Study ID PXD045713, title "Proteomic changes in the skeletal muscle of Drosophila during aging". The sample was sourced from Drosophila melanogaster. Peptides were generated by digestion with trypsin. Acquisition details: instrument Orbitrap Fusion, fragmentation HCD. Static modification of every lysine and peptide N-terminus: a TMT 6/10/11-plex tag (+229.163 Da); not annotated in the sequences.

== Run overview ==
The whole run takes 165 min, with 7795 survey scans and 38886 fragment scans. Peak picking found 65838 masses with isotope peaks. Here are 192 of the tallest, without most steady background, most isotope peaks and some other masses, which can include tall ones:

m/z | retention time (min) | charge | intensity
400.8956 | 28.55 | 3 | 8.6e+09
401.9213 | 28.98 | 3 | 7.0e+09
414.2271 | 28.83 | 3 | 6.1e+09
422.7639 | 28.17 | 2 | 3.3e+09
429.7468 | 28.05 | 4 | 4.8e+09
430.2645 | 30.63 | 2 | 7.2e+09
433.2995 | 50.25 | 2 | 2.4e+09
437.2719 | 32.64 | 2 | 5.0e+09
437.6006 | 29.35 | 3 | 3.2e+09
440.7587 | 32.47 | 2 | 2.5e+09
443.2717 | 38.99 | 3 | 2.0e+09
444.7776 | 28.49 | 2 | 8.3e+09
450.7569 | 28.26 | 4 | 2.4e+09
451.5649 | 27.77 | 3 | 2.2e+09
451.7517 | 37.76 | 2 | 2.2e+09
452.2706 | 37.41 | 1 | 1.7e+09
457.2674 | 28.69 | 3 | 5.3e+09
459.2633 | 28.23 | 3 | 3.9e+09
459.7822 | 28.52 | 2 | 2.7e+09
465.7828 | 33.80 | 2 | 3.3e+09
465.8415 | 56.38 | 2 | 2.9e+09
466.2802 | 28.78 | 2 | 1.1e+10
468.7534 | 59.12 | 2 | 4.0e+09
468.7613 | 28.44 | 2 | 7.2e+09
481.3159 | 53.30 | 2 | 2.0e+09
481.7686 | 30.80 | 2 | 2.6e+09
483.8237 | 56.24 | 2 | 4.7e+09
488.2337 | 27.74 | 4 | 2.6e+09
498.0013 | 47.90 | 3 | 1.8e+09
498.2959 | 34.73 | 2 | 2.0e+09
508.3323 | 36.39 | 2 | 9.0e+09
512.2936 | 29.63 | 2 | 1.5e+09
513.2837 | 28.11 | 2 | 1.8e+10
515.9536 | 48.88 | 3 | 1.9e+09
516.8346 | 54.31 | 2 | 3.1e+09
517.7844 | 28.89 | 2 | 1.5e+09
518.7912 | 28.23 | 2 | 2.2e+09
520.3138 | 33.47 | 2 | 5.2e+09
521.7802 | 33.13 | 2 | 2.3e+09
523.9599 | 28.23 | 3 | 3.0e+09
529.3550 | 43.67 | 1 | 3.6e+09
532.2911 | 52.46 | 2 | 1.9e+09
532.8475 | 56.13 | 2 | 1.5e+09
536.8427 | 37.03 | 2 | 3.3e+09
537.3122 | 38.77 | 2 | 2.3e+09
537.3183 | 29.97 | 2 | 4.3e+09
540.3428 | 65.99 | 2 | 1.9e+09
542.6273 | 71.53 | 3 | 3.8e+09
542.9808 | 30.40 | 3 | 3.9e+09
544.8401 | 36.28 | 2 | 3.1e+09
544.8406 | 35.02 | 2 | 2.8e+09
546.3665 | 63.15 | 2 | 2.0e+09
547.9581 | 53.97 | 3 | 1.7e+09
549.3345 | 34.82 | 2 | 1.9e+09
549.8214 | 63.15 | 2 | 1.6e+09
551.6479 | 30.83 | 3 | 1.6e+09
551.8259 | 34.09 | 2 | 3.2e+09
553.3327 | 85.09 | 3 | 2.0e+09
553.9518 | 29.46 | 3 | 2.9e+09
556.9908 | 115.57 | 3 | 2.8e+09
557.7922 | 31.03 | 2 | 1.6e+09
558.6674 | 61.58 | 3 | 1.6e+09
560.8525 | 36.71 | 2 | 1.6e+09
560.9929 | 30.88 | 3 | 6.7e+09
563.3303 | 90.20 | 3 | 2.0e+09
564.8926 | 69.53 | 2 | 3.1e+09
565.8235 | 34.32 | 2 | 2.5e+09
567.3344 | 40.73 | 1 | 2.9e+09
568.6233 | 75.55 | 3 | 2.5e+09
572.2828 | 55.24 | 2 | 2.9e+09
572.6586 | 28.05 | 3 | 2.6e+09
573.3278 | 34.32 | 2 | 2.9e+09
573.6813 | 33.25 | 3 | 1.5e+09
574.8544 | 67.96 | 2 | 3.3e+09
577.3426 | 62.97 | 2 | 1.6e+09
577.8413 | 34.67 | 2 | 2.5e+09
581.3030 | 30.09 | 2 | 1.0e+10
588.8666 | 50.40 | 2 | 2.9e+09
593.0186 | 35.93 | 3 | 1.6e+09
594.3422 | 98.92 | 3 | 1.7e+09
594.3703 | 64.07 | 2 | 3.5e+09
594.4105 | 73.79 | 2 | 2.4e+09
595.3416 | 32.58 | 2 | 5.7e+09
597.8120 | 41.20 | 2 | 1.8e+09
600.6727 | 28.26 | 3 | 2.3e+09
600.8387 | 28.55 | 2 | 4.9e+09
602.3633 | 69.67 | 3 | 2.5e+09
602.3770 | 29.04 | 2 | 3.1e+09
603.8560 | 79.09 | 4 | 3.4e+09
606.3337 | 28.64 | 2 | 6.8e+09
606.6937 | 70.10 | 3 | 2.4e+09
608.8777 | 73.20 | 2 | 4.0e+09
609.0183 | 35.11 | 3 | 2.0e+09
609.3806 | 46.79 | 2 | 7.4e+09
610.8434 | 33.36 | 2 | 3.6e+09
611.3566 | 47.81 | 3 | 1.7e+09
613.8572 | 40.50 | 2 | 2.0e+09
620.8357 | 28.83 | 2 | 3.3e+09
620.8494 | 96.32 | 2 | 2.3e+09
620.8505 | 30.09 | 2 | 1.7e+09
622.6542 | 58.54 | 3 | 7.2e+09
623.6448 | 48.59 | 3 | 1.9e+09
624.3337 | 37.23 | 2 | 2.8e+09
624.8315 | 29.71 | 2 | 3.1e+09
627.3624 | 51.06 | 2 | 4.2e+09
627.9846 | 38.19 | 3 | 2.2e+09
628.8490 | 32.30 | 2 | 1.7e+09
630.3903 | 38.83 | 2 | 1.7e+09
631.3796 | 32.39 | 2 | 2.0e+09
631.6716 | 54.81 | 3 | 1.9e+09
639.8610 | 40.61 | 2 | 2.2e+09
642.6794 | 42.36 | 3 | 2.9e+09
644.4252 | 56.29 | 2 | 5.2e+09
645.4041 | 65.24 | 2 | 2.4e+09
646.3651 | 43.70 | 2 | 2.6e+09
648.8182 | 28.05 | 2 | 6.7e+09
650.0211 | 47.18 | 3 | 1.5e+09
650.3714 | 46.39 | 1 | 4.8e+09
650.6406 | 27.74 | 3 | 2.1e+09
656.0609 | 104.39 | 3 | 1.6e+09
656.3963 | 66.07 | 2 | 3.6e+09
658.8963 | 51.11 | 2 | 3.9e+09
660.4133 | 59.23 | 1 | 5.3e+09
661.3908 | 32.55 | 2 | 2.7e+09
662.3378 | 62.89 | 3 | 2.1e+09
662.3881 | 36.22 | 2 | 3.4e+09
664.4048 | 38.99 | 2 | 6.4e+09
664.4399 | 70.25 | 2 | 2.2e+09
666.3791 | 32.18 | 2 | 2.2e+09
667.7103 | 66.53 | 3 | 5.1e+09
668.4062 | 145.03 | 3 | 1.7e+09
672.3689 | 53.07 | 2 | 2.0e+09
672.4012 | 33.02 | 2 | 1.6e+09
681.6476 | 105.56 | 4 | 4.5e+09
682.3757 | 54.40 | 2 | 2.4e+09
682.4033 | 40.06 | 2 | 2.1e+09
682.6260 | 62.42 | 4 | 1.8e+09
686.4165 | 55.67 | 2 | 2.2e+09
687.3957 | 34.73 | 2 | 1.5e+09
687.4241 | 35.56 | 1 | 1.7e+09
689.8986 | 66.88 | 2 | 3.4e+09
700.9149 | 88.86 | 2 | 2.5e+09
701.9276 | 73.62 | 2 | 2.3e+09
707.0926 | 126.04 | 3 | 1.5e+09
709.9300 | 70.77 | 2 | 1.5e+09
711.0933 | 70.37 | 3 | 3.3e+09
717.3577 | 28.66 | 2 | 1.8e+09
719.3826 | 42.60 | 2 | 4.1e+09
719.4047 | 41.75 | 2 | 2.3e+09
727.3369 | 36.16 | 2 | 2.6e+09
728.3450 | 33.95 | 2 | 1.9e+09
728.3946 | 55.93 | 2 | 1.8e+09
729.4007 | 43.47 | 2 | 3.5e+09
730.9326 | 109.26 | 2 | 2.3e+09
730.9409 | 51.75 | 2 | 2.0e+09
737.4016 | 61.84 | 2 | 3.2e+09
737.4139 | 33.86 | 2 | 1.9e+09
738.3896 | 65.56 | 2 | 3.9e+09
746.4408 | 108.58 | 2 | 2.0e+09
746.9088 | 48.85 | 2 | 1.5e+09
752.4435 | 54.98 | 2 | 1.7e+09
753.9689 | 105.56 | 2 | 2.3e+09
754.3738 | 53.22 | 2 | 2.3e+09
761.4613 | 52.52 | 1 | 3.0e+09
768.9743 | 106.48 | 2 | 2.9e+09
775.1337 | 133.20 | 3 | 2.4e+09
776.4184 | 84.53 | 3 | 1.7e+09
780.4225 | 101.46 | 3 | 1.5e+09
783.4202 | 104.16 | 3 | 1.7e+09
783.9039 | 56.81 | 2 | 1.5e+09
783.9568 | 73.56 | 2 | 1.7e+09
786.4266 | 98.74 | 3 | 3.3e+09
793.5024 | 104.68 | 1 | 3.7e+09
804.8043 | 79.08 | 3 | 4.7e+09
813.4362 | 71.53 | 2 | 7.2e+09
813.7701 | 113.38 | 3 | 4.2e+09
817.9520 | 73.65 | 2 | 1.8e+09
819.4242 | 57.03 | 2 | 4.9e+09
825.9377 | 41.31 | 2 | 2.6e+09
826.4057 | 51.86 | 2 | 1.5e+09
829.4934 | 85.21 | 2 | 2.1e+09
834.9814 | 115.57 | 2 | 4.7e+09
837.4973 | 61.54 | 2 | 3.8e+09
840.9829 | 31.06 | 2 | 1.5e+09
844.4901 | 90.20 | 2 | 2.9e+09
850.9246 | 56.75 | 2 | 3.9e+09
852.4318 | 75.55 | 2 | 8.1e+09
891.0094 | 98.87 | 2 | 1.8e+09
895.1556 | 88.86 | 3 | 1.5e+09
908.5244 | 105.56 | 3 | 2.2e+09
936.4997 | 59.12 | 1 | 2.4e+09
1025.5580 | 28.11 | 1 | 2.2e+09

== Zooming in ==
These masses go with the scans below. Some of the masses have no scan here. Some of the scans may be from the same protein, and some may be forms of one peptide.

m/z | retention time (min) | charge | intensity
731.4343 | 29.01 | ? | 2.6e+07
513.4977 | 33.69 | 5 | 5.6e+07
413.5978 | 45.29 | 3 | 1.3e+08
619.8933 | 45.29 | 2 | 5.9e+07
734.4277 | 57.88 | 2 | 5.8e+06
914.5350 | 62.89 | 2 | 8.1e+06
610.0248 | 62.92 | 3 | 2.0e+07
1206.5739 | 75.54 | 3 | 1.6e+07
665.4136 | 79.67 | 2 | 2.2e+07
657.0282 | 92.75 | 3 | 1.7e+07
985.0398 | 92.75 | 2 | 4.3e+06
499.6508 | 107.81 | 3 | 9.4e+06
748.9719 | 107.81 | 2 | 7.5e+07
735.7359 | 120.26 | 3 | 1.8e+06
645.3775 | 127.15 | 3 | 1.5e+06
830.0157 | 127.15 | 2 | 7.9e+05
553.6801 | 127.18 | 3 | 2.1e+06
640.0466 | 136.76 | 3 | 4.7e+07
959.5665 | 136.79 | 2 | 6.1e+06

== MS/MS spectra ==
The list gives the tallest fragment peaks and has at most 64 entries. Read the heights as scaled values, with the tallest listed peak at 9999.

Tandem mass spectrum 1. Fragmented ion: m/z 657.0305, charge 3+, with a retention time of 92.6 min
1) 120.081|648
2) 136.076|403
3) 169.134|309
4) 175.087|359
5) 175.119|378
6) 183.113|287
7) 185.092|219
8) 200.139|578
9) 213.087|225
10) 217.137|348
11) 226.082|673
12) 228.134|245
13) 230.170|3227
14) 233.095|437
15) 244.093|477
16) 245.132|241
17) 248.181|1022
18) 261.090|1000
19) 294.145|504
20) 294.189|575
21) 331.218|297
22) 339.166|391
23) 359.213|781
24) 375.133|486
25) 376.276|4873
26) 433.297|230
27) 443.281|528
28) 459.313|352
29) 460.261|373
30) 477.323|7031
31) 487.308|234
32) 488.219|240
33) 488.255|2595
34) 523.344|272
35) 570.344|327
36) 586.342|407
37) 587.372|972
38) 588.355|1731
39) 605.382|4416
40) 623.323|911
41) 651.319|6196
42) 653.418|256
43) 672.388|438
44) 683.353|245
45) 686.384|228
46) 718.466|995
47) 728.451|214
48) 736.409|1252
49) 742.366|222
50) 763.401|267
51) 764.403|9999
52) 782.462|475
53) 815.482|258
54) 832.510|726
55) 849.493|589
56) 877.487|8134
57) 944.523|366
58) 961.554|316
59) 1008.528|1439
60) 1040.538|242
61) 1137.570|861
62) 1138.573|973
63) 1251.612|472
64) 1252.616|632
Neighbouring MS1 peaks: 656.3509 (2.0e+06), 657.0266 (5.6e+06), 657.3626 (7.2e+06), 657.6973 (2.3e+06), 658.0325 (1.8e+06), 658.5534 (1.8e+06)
Candidate: EEYLLMENLQTK (99%)
Fragment annotation: y1 = 376.28, y2 = 477.32, y3 = 605.38, y4 = 718.47, y5 = 832.51, y6 = 961.55, b1 = 359.21, b2 = 488.26, b3 = 651.32, b4 = 764.40, b5 = 877.49, b6 = 1008.53, b7 = 1137.57, b8 = 1251.61, y2-H2O = 459.31, y3-H2O = 587.37, y3-NH3 = 588.36, y3-H2O^2+ = 294.19, y5-NH3 = 815.48, y6-NH3 = 944.52, a1 = 331.22, a2 = 460.26, a3 = 623.32, a4 = 736.41, a5 = 849.49, int(NL-CO) = 200.14, int(LM-CO) = 217.14, int(EN-H2O) = 226.08, int(NL) = 228.13, int(ME-CO) = 233.10, int(EN) = 244.09, int(LM) = 245.13, int(ME) = 261.09, int(MEN) = 375.13, int(LMEN) = 488.22, imm Y = 136.08, intact tag = 230.17, b7 isotope = 1138.57, b8 isotope = 1252.62

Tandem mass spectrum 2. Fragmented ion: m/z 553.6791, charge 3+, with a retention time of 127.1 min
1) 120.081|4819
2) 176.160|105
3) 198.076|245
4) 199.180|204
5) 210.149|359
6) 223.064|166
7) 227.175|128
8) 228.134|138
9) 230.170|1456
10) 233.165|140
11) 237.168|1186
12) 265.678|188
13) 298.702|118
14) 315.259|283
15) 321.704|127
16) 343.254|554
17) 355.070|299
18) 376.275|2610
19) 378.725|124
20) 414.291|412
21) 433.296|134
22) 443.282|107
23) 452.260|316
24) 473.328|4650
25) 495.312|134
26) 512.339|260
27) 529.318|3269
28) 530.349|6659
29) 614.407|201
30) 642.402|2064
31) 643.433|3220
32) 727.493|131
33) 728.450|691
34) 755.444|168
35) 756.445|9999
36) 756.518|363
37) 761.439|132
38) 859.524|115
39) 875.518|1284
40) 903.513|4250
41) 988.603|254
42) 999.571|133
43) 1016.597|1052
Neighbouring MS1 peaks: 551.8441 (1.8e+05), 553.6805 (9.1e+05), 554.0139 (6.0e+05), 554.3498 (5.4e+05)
Candidate: IADLNFLIGPK (99%)
Fragment annotation: y1 = 376.28, y2 = 473.33, y2^2+ = 237.17, y3 = 530.35, y3^2+ = 265.68, y4 = 643.43, y5 = 756.52, b1 = 343.25, b2 = 414.29, b3 = 529.32, b4 = 642.40, b5 = 756.45, b6 = 903.51, b7 = 1016.60, y3-H2O = 512.34, b7-NH3 = 999.57, a1 = 315.26, a4 = 614.41, a5 = 728.45, a6 = 875.52, a7 = 988.60, int(LI-CO) = 199.18, int(LI) = 227.18, int(LN) = 228.13, imm F = 120.08, intact tag = 230.17

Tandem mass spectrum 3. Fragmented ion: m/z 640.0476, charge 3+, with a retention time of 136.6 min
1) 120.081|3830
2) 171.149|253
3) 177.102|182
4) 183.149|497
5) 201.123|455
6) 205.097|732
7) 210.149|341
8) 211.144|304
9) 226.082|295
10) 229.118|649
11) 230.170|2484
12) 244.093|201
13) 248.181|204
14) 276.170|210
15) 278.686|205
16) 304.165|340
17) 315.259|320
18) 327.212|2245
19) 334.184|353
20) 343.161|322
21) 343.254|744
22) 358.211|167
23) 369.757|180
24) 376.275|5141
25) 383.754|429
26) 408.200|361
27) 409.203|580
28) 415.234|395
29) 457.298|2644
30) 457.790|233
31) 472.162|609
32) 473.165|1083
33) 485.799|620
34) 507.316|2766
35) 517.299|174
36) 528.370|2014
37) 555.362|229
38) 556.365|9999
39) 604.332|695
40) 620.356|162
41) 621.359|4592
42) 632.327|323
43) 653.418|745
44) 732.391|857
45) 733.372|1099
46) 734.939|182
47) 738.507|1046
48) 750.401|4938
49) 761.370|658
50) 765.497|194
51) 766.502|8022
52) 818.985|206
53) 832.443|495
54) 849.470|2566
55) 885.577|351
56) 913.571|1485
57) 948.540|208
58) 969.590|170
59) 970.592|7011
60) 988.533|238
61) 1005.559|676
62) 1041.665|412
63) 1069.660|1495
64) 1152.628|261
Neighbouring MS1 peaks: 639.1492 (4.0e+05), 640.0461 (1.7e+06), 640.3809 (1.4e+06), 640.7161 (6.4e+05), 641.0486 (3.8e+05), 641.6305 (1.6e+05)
Candidate: LNVPIFGVVENMK (99%)
Fragment annotation: y1 = 376.28, y2 = 507.32, y3 = 621.36, y4 = 750.40, y5 = 849.47, y6 = 948.54, y7 = 1005.56, y8 = 1152.63, b1 = 343.25, b2 = 457.30, b3 = 556.37, b4 = 653.42, b5 = 766.50, b6 = 913.57, b7 = 970.59, b8 = 1069.66, y3-NH3 = 604.33, y4-H2O = 732.39, y4-NH3 = 733.37, y5-NH3 = 832.44, y7-NH3 = 988.53, a1 = 315.26, a3 = 528.37, a5 = 738.51, a6 = 885.58, a8 = 1041.67, int(FG-CO) = 177.10, int(PI-CO) = 183.15, int(VE-CO) = 201.12, int(FG) = 205.10, int(PI) = 211.14, int(EN-H2O) = 226.08, int(VE) = 229.12, int(EN) = 244.09, int(FGV) = 304.17, int(VEN) = 343.16, int(PIF) = 358.21, int(PIFG) = 415.23, imm F = 120.08, intact tag = 230.17

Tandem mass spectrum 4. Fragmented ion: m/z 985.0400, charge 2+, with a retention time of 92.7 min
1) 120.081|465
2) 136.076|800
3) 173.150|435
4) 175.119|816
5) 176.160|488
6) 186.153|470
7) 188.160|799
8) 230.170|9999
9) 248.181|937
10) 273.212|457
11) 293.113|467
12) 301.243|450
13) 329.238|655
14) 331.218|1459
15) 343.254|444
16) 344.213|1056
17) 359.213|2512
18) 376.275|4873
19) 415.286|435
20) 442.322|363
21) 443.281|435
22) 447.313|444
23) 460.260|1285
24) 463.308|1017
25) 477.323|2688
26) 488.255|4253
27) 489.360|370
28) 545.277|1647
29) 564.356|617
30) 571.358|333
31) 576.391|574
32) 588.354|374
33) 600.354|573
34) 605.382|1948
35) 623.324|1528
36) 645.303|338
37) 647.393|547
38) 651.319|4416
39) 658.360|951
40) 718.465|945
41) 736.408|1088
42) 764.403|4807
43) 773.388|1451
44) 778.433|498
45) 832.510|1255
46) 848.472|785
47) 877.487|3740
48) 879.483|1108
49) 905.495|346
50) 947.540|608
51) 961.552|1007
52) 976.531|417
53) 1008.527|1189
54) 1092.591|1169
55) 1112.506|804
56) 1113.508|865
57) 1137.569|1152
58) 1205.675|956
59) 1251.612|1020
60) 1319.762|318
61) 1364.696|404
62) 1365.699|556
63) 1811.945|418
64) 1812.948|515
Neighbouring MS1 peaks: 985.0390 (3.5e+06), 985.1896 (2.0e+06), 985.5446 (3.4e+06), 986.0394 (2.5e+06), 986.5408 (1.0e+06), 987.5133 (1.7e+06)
The same neutral mass as scan 1, in a different charge state and at about the same time. Recurring here: scan 1's b7, b8, y1, y2, y3, y4, y5 and y6.
Candidate: EEYLLMENLQTK (99%)
Fragment annotation: y1 = 376.28, y2 = 477.32, y3 = 605.38, y4 = 718.47, y5 = 832.51, y6 = 961.55, y7 = 1092.59, y8 = 1205.68, b1 = 359.21, b2 = 488.26, b3 = 651.32, b4 = 764.40, b5 = 877.49, b6 = 1008.53, b7 = 1137.57, b8 = 1251.61, b9 = 1364.70, y3-NH3 = 588.35, a1 = 331.22, a2 = 460.26, a3 = 623.32, a4 = 736.41, parent-NH3^2+ = 976.53, int(EY) = 293.11, imm Y = 136.08, intact tag = 230.17, b9 isotope = 1365.70

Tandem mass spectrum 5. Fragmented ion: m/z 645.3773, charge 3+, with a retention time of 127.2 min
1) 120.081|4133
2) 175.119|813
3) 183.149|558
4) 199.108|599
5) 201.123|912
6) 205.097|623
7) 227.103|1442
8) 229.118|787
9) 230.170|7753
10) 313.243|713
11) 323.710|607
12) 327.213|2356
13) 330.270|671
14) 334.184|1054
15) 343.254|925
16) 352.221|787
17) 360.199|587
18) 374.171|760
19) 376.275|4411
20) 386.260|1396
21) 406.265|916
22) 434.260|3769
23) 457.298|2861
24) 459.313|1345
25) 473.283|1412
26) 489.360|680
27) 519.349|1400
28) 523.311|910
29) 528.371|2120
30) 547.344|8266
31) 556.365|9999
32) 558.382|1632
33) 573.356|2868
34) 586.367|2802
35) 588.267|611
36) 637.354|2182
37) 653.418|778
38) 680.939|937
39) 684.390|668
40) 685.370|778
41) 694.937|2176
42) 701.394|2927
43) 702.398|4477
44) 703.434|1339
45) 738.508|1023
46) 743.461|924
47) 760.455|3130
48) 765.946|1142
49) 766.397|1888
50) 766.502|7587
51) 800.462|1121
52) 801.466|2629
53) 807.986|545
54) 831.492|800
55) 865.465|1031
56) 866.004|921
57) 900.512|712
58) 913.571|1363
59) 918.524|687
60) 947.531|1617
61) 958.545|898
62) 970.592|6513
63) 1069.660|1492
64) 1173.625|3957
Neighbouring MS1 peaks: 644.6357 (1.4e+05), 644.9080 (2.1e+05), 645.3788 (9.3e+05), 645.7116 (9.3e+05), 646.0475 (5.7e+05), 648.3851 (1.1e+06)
Relative to scan 3, this peptide measures about 15.99 Da heavier. Recurring here: that scan's b2, b3, b4, b5, b6, b7, b8 and y1. Moved by the same mass: that scan's y2 to 523.31, y3 to 637.35, y4 to 766.40, y5 to 865.47.
Candidate: LNVPIFGVVENM(+15.99)K (99%)
Fragment annotation: y1 = 376.28, y2 = 523.31, y3 = 637.35, y4 = 766.40, y5 = 865.47, b1 = 343.25, b2 = 457.30, b3 = 556.37, b4 = 653.42, b5 = 766.50, b6 = 913.57, b7 = 970.59, b8 = 1069.66, y2-CH4SO = 459.31, y3-CH4SO = 573.36, y4-CH4SO = 702.40, y5-CH4SO = 801.47, a3 = 528.37, a5 = 738.51, imm F = 120.08, intact tag = 230.17

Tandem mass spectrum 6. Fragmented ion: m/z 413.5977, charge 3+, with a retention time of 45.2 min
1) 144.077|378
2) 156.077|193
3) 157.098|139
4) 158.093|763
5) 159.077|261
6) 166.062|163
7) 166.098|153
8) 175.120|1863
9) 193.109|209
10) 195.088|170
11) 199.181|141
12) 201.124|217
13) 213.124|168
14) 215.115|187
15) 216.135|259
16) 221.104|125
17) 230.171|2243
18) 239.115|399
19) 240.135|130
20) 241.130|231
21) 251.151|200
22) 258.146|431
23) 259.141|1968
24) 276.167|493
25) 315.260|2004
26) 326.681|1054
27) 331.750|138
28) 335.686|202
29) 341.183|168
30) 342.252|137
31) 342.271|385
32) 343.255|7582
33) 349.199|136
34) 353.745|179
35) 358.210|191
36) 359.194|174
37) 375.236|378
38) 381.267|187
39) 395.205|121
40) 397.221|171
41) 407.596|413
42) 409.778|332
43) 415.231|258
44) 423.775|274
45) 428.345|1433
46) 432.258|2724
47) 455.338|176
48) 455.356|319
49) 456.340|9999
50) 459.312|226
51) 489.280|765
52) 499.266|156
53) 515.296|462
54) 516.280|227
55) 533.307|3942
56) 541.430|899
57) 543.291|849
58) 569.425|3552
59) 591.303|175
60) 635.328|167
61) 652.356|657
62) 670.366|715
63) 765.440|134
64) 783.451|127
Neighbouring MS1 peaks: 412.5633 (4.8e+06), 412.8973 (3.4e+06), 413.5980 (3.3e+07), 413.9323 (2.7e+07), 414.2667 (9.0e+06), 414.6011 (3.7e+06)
Candidate: LLIHTGVTR (99%)
Fragment annotation: y1 = 175.12, y2 = 276.17, y3 = 375.24, y4 = 432.26, y5 = 533.31, y6 = 670.37, y6^2+ = 335.69, y7 = 783.45, b1 = 343.26, b2 = 456.34, b3 = 569.43, b4^2+ = 353.75, y1-NH3 = 158.09, y2-NH3 = 259.14, y3-NH3 = 358.21, y4-NH3 = 415.23, y5-H2O = 515.30, y5-NH3 = 516.28, y6-H2O = 652.36, y6-H2O^2+ = 326.68, y7-H2O = 765.44, b6-H2O^2+ = 423.78, a1 = 315.26, a2 = 428.35, a3 = 541.43, parent-H2O^3+ = 407.60, int(GV) = 157.10, int(TG) = 159.08, int(VT) = 201.12, int(HT-H2O) = 221.10, int(HT) = 239.12, int(TGV-H2O) = 240.14, int(IH) = 251.15, int(TGV) = 258.15, int(TGVT) = 359.19, int(HTGV) = 395.21, intact tag = 230.17

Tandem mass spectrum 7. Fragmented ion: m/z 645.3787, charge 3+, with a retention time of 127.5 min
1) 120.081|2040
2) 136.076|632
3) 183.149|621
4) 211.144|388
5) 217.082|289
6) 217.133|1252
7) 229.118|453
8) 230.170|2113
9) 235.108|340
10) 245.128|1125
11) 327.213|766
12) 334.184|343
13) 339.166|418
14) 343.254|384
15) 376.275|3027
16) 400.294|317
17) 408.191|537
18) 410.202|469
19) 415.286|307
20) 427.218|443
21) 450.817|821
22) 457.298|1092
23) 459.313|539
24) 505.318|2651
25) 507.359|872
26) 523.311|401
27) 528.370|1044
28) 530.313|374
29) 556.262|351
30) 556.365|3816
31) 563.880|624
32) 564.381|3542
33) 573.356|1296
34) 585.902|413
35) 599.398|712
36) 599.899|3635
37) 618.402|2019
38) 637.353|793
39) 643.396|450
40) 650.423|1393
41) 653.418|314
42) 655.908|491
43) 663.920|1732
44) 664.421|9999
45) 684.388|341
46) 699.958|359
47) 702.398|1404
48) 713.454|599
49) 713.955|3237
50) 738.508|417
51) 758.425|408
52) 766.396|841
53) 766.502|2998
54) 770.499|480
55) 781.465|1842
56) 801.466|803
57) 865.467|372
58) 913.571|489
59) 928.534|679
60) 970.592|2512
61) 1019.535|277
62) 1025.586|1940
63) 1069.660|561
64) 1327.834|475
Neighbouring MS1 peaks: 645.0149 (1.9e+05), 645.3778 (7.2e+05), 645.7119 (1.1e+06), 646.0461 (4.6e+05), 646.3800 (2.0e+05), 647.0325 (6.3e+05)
The same precursor as scan 5 and at about the same time. Shared peaks include scan 5's b6, b7, b8, y1, y2, y3, y4 and y5.
Candidate: LNVPIFGVVENM(+15.99)K (99%)
Fragment annotation: y1 = 376.28, y2 = 523.31, y3 = 637.35, y4 = 766.40, y5 = 865.47, b1 = 343.25, b2 = 457.30, b3 = 556.37, b4 = 653.42, b5 = 766.50, b6 = 913.57, b7 = 970.59, b8 = 1069.66, y2-CH4SO = 459.31, y3-CH4SO = 573.36, y4-CH4SO = 702.40, y5-CH4SO = 801.47, a3 = 528.37, a5 = 738.51, imm F = 120.08, intact tag = 230.17

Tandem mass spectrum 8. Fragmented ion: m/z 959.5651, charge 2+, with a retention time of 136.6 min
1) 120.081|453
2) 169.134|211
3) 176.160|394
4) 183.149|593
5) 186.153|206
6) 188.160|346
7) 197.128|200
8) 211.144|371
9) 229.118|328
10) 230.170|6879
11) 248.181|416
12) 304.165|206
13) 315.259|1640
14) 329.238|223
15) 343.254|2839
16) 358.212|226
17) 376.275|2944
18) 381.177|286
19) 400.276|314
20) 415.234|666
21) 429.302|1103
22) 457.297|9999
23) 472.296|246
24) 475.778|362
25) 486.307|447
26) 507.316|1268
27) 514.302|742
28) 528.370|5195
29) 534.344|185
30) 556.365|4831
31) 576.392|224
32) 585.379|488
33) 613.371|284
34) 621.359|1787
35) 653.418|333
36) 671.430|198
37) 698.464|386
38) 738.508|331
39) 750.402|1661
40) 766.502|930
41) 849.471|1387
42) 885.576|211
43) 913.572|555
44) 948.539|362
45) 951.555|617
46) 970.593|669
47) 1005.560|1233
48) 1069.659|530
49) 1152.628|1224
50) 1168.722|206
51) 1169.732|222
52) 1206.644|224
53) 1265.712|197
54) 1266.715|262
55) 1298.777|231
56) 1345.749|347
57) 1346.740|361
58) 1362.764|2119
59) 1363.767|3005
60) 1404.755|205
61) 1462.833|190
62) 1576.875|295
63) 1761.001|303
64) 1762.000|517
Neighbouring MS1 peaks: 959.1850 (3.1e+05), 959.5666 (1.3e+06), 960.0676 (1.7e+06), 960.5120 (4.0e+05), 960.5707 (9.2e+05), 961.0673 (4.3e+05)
Same neutral mass as scan 3, in a different charge state and at about the same time. Shared peaks include that scan's y1, y2, y3, y4, y5, y6, y7 and y8.
Candidate: LNVPIFGVVENMK (99%)
Fragment annotation: y1 = 376.28, y2 = 507.32, y3 = 621.36, y4 = 750.40, y5 = 849.47, y6 = 948.54, y7 = 1005.56, y8 = 1152.63, y9 = 1265.71, y10 = 1362.76, b1 = 343.25, b2 = 457.30, b3 = 556.37, b4 = 653.42, b5 = 766.50, b6 = 913.57, b7 = 970.59, b8 = 1069.66, b9 = 1168.72, y10-NH3 = 1345.75, a1 = 315.26, a2 = 429.30, a3 = 528.37, a5 = 738.51, a6 = 885.58, int(VP-CO) = 169.13, int(PI-CO) = 183.15, int(VP) = 197.13, int(PI) = 211.14, int(VE) = 229.12, int(FGV) = 304.17, int(PIF) = 358.21, int(PIFG) = 415.23, int(PIFGV) = 514.30, int(PIFGVV) = 613.37, imm F = 120.08, intact tag = 230.17, b9 isotope = 1169.73, y9 isotope = 1266.72, y10 isotope = 1363.77

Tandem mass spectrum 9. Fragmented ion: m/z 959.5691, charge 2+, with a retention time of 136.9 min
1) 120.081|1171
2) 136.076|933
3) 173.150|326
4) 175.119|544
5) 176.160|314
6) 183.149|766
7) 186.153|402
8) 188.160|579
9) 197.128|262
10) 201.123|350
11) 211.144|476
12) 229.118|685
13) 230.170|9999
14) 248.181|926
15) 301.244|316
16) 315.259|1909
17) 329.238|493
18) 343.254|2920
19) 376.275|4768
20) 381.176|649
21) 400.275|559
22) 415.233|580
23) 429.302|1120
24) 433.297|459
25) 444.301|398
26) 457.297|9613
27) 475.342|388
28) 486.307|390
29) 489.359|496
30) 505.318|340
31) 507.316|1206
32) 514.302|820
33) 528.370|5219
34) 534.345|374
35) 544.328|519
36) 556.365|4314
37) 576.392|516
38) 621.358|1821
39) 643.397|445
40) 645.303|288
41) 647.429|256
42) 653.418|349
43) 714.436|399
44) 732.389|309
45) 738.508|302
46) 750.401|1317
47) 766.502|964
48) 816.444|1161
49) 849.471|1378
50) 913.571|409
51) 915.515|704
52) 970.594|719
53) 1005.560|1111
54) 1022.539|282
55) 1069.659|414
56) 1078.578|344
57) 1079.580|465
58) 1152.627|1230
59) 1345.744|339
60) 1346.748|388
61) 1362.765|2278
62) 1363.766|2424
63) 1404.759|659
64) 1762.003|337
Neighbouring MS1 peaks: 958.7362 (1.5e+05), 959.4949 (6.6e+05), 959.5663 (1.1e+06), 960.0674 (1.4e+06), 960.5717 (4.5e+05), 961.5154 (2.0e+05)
The same neutral mass as scan 3, in a different charge state and at about the same time. Shared peaks include that scan's b8, y1, y2, y3, y4, y5, y7 and y8.
Candidate: LNVPIFGVVENMK (99%)
Fragment annotation: y1 = 376.28, y2 = 507.32, y3 = 621.36, y4 = 750.40, y5 = 849.47, y7 = 1005.56, y8 = 1152.63, y10 = 1362.77, b1 = 343.25, b2 = 457.30, b3 = 556.37, b4 = 653.42, b5 = 766.50, b6 = 913.57, b7 = 970.59, b8 = 1069.66, y4-H2O = 732.39, y10-NH3 = 1345.74, a1 = 315.26, a2 = 429.30, a3 = 528.37, a5 = 738.51, int(PI-CO) = 183.15, int(VP) = 197.13, int(VE-CO) = 201.12, int(PI) = 211.14, int(VE) = 229.12, int(PIFG) = 415.23, int(PIFGV) = 514.30, imm F = 120.08, intact tag = 230.17, y10-NH3 isotope = 1346.75, y10 isotope = 1363.77

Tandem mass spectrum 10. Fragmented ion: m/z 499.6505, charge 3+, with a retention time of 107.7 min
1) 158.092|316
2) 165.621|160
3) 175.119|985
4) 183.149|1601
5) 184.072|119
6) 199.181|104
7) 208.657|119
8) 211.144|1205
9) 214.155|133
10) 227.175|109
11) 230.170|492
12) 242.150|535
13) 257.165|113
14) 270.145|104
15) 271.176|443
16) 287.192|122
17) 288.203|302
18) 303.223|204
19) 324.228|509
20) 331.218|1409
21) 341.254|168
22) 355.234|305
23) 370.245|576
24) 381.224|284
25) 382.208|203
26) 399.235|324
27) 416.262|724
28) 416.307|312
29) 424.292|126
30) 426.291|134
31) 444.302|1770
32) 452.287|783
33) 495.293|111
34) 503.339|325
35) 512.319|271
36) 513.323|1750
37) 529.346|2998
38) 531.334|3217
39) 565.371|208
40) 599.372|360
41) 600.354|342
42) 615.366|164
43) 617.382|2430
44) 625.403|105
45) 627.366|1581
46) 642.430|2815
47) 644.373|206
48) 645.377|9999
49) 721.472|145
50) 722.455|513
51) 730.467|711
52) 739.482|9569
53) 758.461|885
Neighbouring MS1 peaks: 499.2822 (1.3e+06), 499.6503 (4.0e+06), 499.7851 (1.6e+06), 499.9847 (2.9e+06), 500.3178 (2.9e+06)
Candidate: TLSNIPLLQIR (99%)
Fragment annotation: y1 = 175.12, y2 = 288.20, y3 = 416.26, y4 = 529.35, y5 = 642.43, y6 = 739.48, y6^2+ = 370.25, b1 = 331.22, b2 = 444.30, b3 = 531.33, b4 = 645.38, b5 = 758.46, y1-NH3 = 158.09, y2-NH3 = 271.18, y3-NH3 = 399.24, y4-NH3 = 512.32, y5-NH3 = 625.40, y6-NH3 = 722.46, b2-H2O = 426.29, b3-H2O = 513.32, b4-H2O = 627.37, a1 = 303.22, a2 = 416.31, a3 = 503.34, a4 = 617.38, a5 = 730.47, int(IP-CO) = 183.15, int(LL-CO) = 199.18, int(IP) = 211.14, int(LQ-CO) = 214.16, int(LL) = 227.18, int(LQ) = 242.15, int(IPL) = 324.23, int(LLQ) = 355.23, int(PLLQ) = 452.29, int(PLLQI) = 565.37, intact tag = 230.17

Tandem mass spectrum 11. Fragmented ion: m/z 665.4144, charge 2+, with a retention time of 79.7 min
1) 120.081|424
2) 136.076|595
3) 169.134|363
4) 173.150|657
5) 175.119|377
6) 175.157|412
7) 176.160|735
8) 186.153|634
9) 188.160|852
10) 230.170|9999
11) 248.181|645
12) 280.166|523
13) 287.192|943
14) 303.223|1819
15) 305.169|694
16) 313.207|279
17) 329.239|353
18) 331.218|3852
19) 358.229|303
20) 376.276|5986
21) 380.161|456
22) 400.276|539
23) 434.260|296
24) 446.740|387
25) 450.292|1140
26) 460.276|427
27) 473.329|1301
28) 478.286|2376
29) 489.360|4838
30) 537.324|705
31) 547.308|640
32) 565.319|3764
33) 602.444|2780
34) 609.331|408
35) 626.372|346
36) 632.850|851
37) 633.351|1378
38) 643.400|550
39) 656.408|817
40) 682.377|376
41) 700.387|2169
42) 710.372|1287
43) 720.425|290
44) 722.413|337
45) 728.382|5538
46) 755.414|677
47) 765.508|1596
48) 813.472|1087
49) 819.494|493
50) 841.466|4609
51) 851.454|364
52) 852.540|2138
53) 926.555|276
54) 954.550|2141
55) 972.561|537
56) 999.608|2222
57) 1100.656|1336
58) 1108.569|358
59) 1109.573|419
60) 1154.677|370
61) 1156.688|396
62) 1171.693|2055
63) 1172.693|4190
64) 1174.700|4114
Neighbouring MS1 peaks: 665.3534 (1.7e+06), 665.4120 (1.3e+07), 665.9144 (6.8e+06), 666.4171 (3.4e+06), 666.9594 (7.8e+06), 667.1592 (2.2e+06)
Candidate: TFSYILK (99%)
Fragment annotation: y1 = 376.28, y2 = 489.36, y3 = 602.44, y4 = 765.51, y5 = 852.54, y6 = 999.61, b1 = 331.22, b2 = 478.29, b3 = 565.32, b4 = 728.38, b5 = 841.47, b6 = 954.55, b2-H2O = 460.28, b3-H2O = 547.31, b4-H2O = 710.37, a1 = 303.22, a2 = 450.29, a3 = 537.32, a4 = 700.39, a5 = 813.47, a6 = 926.56, parent-H2O^2+ = 656.41, imm F = 120.08, imm Y = 136.08, intact tag = 230.17

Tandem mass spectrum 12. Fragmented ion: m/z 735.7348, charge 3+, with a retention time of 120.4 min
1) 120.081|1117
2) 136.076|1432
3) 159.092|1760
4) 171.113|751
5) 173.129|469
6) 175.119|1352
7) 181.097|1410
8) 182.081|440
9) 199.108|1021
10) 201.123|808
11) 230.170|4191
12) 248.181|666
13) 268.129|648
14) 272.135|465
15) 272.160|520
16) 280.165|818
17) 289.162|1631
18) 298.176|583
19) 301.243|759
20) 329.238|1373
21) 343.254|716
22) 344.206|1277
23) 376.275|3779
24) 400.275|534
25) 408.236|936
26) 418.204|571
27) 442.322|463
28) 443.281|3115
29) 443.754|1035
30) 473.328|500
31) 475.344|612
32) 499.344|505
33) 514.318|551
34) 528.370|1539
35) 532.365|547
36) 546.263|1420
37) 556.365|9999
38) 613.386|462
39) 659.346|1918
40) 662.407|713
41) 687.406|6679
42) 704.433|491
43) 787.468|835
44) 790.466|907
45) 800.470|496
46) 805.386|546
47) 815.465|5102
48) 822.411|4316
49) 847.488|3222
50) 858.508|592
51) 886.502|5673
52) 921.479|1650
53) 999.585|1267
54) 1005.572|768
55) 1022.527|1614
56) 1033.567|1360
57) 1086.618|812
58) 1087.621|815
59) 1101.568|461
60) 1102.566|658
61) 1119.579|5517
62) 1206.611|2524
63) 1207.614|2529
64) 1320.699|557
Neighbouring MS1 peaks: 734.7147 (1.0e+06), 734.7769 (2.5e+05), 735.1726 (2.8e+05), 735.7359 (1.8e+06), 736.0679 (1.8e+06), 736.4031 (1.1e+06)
Candidate: VNLMQALSPTVYLQENR (99%)
Fragment annotation: y1 = 175.12, y2 = 289.16, y3 = 418.20, y4 = 546.26, y5 = 659.35, y6 = 822.41, y7 = 921.48, y8 = 1022.53, y9 = 1119.58, y10 = 1206.61, b1 = 329.24, b2 = 443.28, b3 = 556.37, b4 = 687.41, b5 = 815.47, b6 = 886.50, b7 = 999.59, b8 = 1086.62, y2-NH3 = 272.14, y6-NH3 = 805.39, y9-H2O = 1101.57, a1 = 301.24, a3 = 528.37, a5 = 787.47, a6 = 858.51, int(PT-CO) = 171.11, int(LS-CO) = 173.13, int(PT-H2O) = 181.10, int(PT) = 199.11, int(LS) = 201.12, int(ALS) = 272.16, int(LSP-H2O) = 280.17, int(LSP) = 298.18, imm Y = 136.08, intact tag = 230.17, b8 isotope = 1087.62, y10 isotope = 1207.61

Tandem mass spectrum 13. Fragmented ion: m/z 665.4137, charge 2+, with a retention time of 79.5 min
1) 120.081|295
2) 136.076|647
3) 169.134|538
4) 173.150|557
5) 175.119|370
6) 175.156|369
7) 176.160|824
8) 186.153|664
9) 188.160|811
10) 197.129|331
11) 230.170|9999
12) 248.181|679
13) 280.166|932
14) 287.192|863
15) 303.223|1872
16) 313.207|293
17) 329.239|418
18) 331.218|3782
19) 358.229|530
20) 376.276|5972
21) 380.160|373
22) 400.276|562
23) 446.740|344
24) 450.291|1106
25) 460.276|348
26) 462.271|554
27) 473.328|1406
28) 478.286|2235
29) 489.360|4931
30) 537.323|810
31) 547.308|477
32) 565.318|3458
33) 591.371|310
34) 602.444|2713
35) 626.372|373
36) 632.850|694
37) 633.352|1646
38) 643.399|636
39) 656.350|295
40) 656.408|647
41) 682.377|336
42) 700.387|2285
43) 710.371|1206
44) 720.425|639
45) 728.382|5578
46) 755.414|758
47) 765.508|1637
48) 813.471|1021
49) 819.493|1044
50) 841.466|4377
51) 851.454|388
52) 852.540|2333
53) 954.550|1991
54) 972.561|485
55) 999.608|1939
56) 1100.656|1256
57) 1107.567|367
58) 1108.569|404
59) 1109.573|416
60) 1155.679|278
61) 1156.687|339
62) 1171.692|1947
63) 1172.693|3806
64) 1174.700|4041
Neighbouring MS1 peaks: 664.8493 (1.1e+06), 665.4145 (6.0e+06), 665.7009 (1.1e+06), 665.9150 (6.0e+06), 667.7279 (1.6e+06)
The same precursor as scan 11 and at about the same time. The peaks in common include that scan's b5, b6, y1, y2, y3, y4, y5 and y6.
Candidate: TFSYILK (99%)
Fragment annotation: y1 = 376.28, y2 = 489.36, y3 = 602.44, y4 = 765.51, y5 = 852.54, y6 = 999.61, b1 = 331.22, b2 = 478.29, b3 = 565.32, b4 = 728.38, b5 = 841.47, b6 = 954.55, b2-H2O = 460.28, b3-H2O = 547.31, b4-H2O = 710.37, a1 = 303.22, a2 = 450.29, a3 = 537.32, a4 = 700.39, a5 = 813.47, parent-H2O^2+ = 656.41, imm F = 120.08, imm Y = 136.08, intact tag = 230.17

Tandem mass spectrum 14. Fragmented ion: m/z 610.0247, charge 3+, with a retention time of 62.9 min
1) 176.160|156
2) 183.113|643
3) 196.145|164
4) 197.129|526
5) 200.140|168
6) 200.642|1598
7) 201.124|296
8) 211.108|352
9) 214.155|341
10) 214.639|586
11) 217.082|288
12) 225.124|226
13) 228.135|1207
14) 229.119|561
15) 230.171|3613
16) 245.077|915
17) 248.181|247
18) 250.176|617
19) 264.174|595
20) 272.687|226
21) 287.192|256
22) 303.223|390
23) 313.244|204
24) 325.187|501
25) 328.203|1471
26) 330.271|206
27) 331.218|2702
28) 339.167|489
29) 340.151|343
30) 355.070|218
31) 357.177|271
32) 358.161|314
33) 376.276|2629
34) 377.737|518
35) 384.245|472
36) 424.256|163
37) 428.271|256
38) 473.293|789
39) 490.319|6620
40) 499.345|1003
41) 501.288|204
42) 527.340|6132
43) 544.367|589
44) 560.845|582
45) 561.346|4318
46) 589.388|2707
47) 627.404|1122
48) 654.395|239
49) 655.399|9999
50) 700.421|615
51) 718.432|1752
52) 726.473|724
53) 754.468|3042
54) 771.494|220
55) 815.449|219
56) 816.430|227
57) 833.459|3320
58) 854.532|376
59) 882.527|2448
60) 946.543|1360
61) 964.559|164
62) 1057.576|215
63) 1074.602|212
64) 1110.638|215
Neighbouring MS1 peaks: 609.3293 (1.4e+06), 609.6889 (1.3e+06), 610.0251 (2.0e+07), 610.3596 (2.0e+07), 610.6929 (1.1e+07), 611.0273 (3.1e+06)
Candidate: TPVQVQIDEVNK (99%)
Fragment annotation: y1 = 376.28, y2 = 490.32, y3 = 589.39, y4 = 718.43, y5 = 833.46, y6 = 946.54, y7 = 1074.60, b1 = 331.22, b2 = 428.27, b3 = 527.34, b4 = 655.40, b5 = 754.47, b6 = 882.53, b8 = 1110.64, y2-NH3 = 473.29, y4-H2O = 700.42, y5-H2O = 815.45, y5-NH3 = 816.43, y7-NH3 = 1057.58, a1 = 303.22, a3 = 499.35, a4 = 627.40, a5 = 726.47, a6 = 854.53, int(PV) = 197.13, int(VQ-CO) = 200.14, int(ID-CO) = 201.12, int(DE-CO) = 217.08, int(VQ) = 228.14, int(ID) = 229.12, int(DE) = 245.08, int(PVQ) = 325.19, int(IDE-H2O) = 340.15, int(QID) = 357.18, int(IDE) = 358.16, int(PVQV) = 424.26, intact tag = 230.17

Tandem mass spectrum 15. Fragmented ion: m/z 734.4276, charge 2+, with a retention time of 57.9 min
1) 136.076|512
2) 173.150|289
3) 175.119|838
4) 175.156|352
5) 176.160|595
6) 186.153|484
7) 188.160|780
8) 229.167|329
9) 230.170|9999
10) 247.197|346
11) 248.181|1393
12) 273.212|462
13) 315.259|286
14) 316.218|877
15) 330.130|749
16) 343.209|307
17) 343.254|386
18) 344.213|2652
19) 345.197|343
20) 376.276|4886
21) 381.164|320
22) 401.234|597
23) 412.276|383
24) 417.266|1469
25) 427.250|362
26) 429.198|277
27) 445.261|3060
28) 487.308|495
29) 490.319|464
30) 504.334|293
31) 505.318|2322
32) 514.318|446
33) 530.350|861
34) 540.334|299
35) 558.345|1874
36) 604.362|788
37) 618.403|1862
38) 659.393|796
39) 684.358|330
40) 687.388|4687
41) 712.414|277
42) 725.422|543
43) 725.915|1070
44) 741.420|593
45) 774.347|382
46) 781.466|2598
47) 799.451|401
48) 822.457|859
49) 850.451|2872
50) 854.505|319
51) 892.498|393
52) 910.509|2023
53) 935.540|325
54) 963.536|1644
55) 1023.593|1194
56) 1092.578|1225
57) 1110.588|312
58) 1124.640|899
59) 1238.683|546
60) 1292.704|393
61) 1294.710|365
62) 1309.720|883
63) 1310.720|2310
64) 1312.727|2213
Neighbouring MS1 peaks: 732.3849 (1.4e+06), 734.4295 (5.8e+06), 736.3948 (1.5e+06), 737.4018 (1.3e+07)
Candidate: NTLLYEEK (15%); or TNLLYEEK (10%)
Two adjacent residues could be the other way round.
Fragment annotation under the best match: y1 = 376.28, y2 = 505.32, y5 = 910.51, y6 = 1023.59, y7 = 1124.64, b1 = 344.21, b2 = 445.26, b3 = 558.35, b6 = 963.54, b7 = 1092.58, y2-H2O = 487.31, y5-H2O = 892.50, b2-H2O = 427.25, b3-H2O = 540.33, a1 = 316.22, a2 = 417.27, a3 = 530.35, a6 = 935.54, parent-H2O^2+ = 725.42, parent-NH3^2+ = 725.92, imm Y = 136.08, intact tag = 230.17

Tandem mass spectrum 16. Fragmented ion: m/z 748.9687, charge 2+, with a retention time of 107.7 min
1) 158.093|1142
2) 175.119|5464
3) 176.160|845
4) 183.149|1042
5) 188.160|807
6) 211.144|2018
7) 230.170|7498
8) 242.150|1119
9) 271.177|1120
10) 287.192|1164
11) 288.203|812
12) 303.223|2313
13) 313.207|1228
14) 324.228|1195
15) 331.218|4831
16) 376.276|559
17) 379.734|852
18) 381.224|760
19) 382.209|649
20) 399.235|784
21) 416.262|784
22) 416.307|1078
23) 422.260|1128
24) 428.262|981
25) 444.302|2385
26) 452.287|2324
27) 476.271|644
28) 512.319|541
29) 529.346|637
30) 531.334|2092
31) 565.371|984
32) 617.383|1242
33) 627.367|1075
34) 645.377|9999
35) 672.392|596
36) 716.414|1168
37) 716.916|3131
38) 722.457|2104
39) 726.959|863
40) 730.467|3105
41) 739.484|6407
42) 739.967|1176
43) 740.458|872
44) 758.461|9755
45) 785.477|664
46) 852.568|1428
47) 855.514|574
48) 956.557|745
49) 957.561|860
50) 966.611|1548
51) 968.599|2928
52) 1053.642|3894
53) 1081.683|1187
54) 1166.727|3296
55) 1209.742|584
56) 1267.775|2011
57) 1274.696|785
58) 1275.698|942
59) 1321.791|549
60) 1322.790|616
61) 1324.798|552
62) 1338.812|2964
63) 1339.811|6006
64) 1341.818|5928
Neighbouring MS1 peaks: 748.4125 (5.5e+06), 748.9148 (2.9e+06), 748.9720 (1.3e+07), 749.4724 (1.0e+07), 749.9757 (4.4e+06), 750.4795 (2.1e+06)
The same neutral mass as scan 10, at another charge and at about the same time. The peaks in common include that scan's b3, b4, b5, y1, y2, y3, y4 and y6.
Candidate: TLSNIPLLQIR (99%)
Fragment annotation: y1 = 175.12, y2 = 288.20, y3 = 416.26, y4 = 529.35, y6 = 739.48, y7 = 852.57, y8 = 966.61, y9 = 1053.64, y10 = 1166.73, b1 = 331.22, b2 = 444.30, b3 = 531.33, b4 = 645.38, b5 = 758.46, b6 = 855.51, b7 = 968.60, b8 = 1081.68, b9 = 1209.74, y1-NH3 = 158.09, y2-NH3 = 271.18, y3-NH3 = 399.24, y4-NH3 = 512.32, y5-NH3^2+ = 313.21, y6-NH3 = 722.46, b4-H2O = 627.37, a1 = 303.22, a2 = 416.31, a4 = 617.38, a5 = 730.47, parent-H2O^2+ = 739.97, parent-NH3^2+ = 740.46, int(IP-CO) = 183.15, int(IP) = 211.14, int(LQ) = 242.15, int(IPL) = 324.23, int(PLLQ) = 452.29, int(PLLQI) = 565.37, intact tag = 230.17

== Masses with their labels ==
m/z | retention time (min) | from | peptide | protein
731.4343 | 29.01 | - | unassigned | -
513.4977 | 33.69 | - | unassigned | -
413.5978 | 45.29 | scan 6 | LLIHTGVTR | Gdi
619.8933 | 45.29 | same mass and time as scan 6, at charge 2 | LLIHTGVTR | Gdi
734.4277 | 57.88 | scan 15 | NTLLYEEK (only a guess) | -
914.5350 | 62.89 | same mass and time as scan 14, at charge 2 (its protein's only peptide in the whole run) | TPVQVQIDEVNK | CG6836 (rests on one peptide)
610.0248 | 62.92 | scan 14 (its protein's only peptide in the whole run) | TPVQVQIDEVNK | CG6836 (rests on one peptide)
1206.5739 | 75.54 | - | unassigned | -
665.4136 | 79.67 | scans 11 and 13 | TFSYILK | FI23918p1 (Q9VGJ7)
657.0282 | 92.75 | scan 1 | EEYLLMENLQTK | FI23918p1 (Q9VGJ7)
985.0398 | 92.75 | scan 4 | EEYLLMENLQTK | FI23918p1 (Q9VGJ7)
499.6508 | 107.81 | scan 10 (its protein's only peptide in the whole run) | TLSNIPLLQIR | Ufc1 (rests on one peptide)
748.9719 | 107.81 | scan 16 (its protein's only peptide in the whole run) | TLSNIPLLQIR | Ufc1 (rests on one peptide)
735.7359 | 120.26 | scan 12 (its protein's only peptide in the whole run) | VNLMQALSPTVYLQENR | AB hydrolase-1 domain-containing protein (E2QCS7) (rests on one peptide)
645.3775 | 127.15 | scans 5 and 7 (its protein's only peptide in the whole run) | LNVPIFGVVENM(+15.99)K | Nubpl (rests on one peptide)
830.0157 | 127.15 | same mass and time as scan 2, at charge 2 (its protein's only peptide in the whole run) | IADLNFLIGPK | hay (rests on one peptide)
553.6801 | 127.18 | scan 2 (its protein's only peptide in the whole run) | IADLNFLIGPK | hay (rests on one peptide)
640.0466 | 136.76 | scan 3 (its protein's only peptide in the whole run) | LNVPIFGVVENMK | Nubpl (rests on one peptide)
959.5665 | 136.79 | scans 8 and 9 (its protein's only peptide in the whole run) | LNVPIFGVVENMK | Nubpl (rests on one peptide)

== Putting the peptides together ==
- Scans 1, 4, 11 and 13: 2 peptides of FI23918p1 (Dmel\CG6834, Q9VGJ7). These scans cover residues 553-559 and 615-626 of its 895 residues.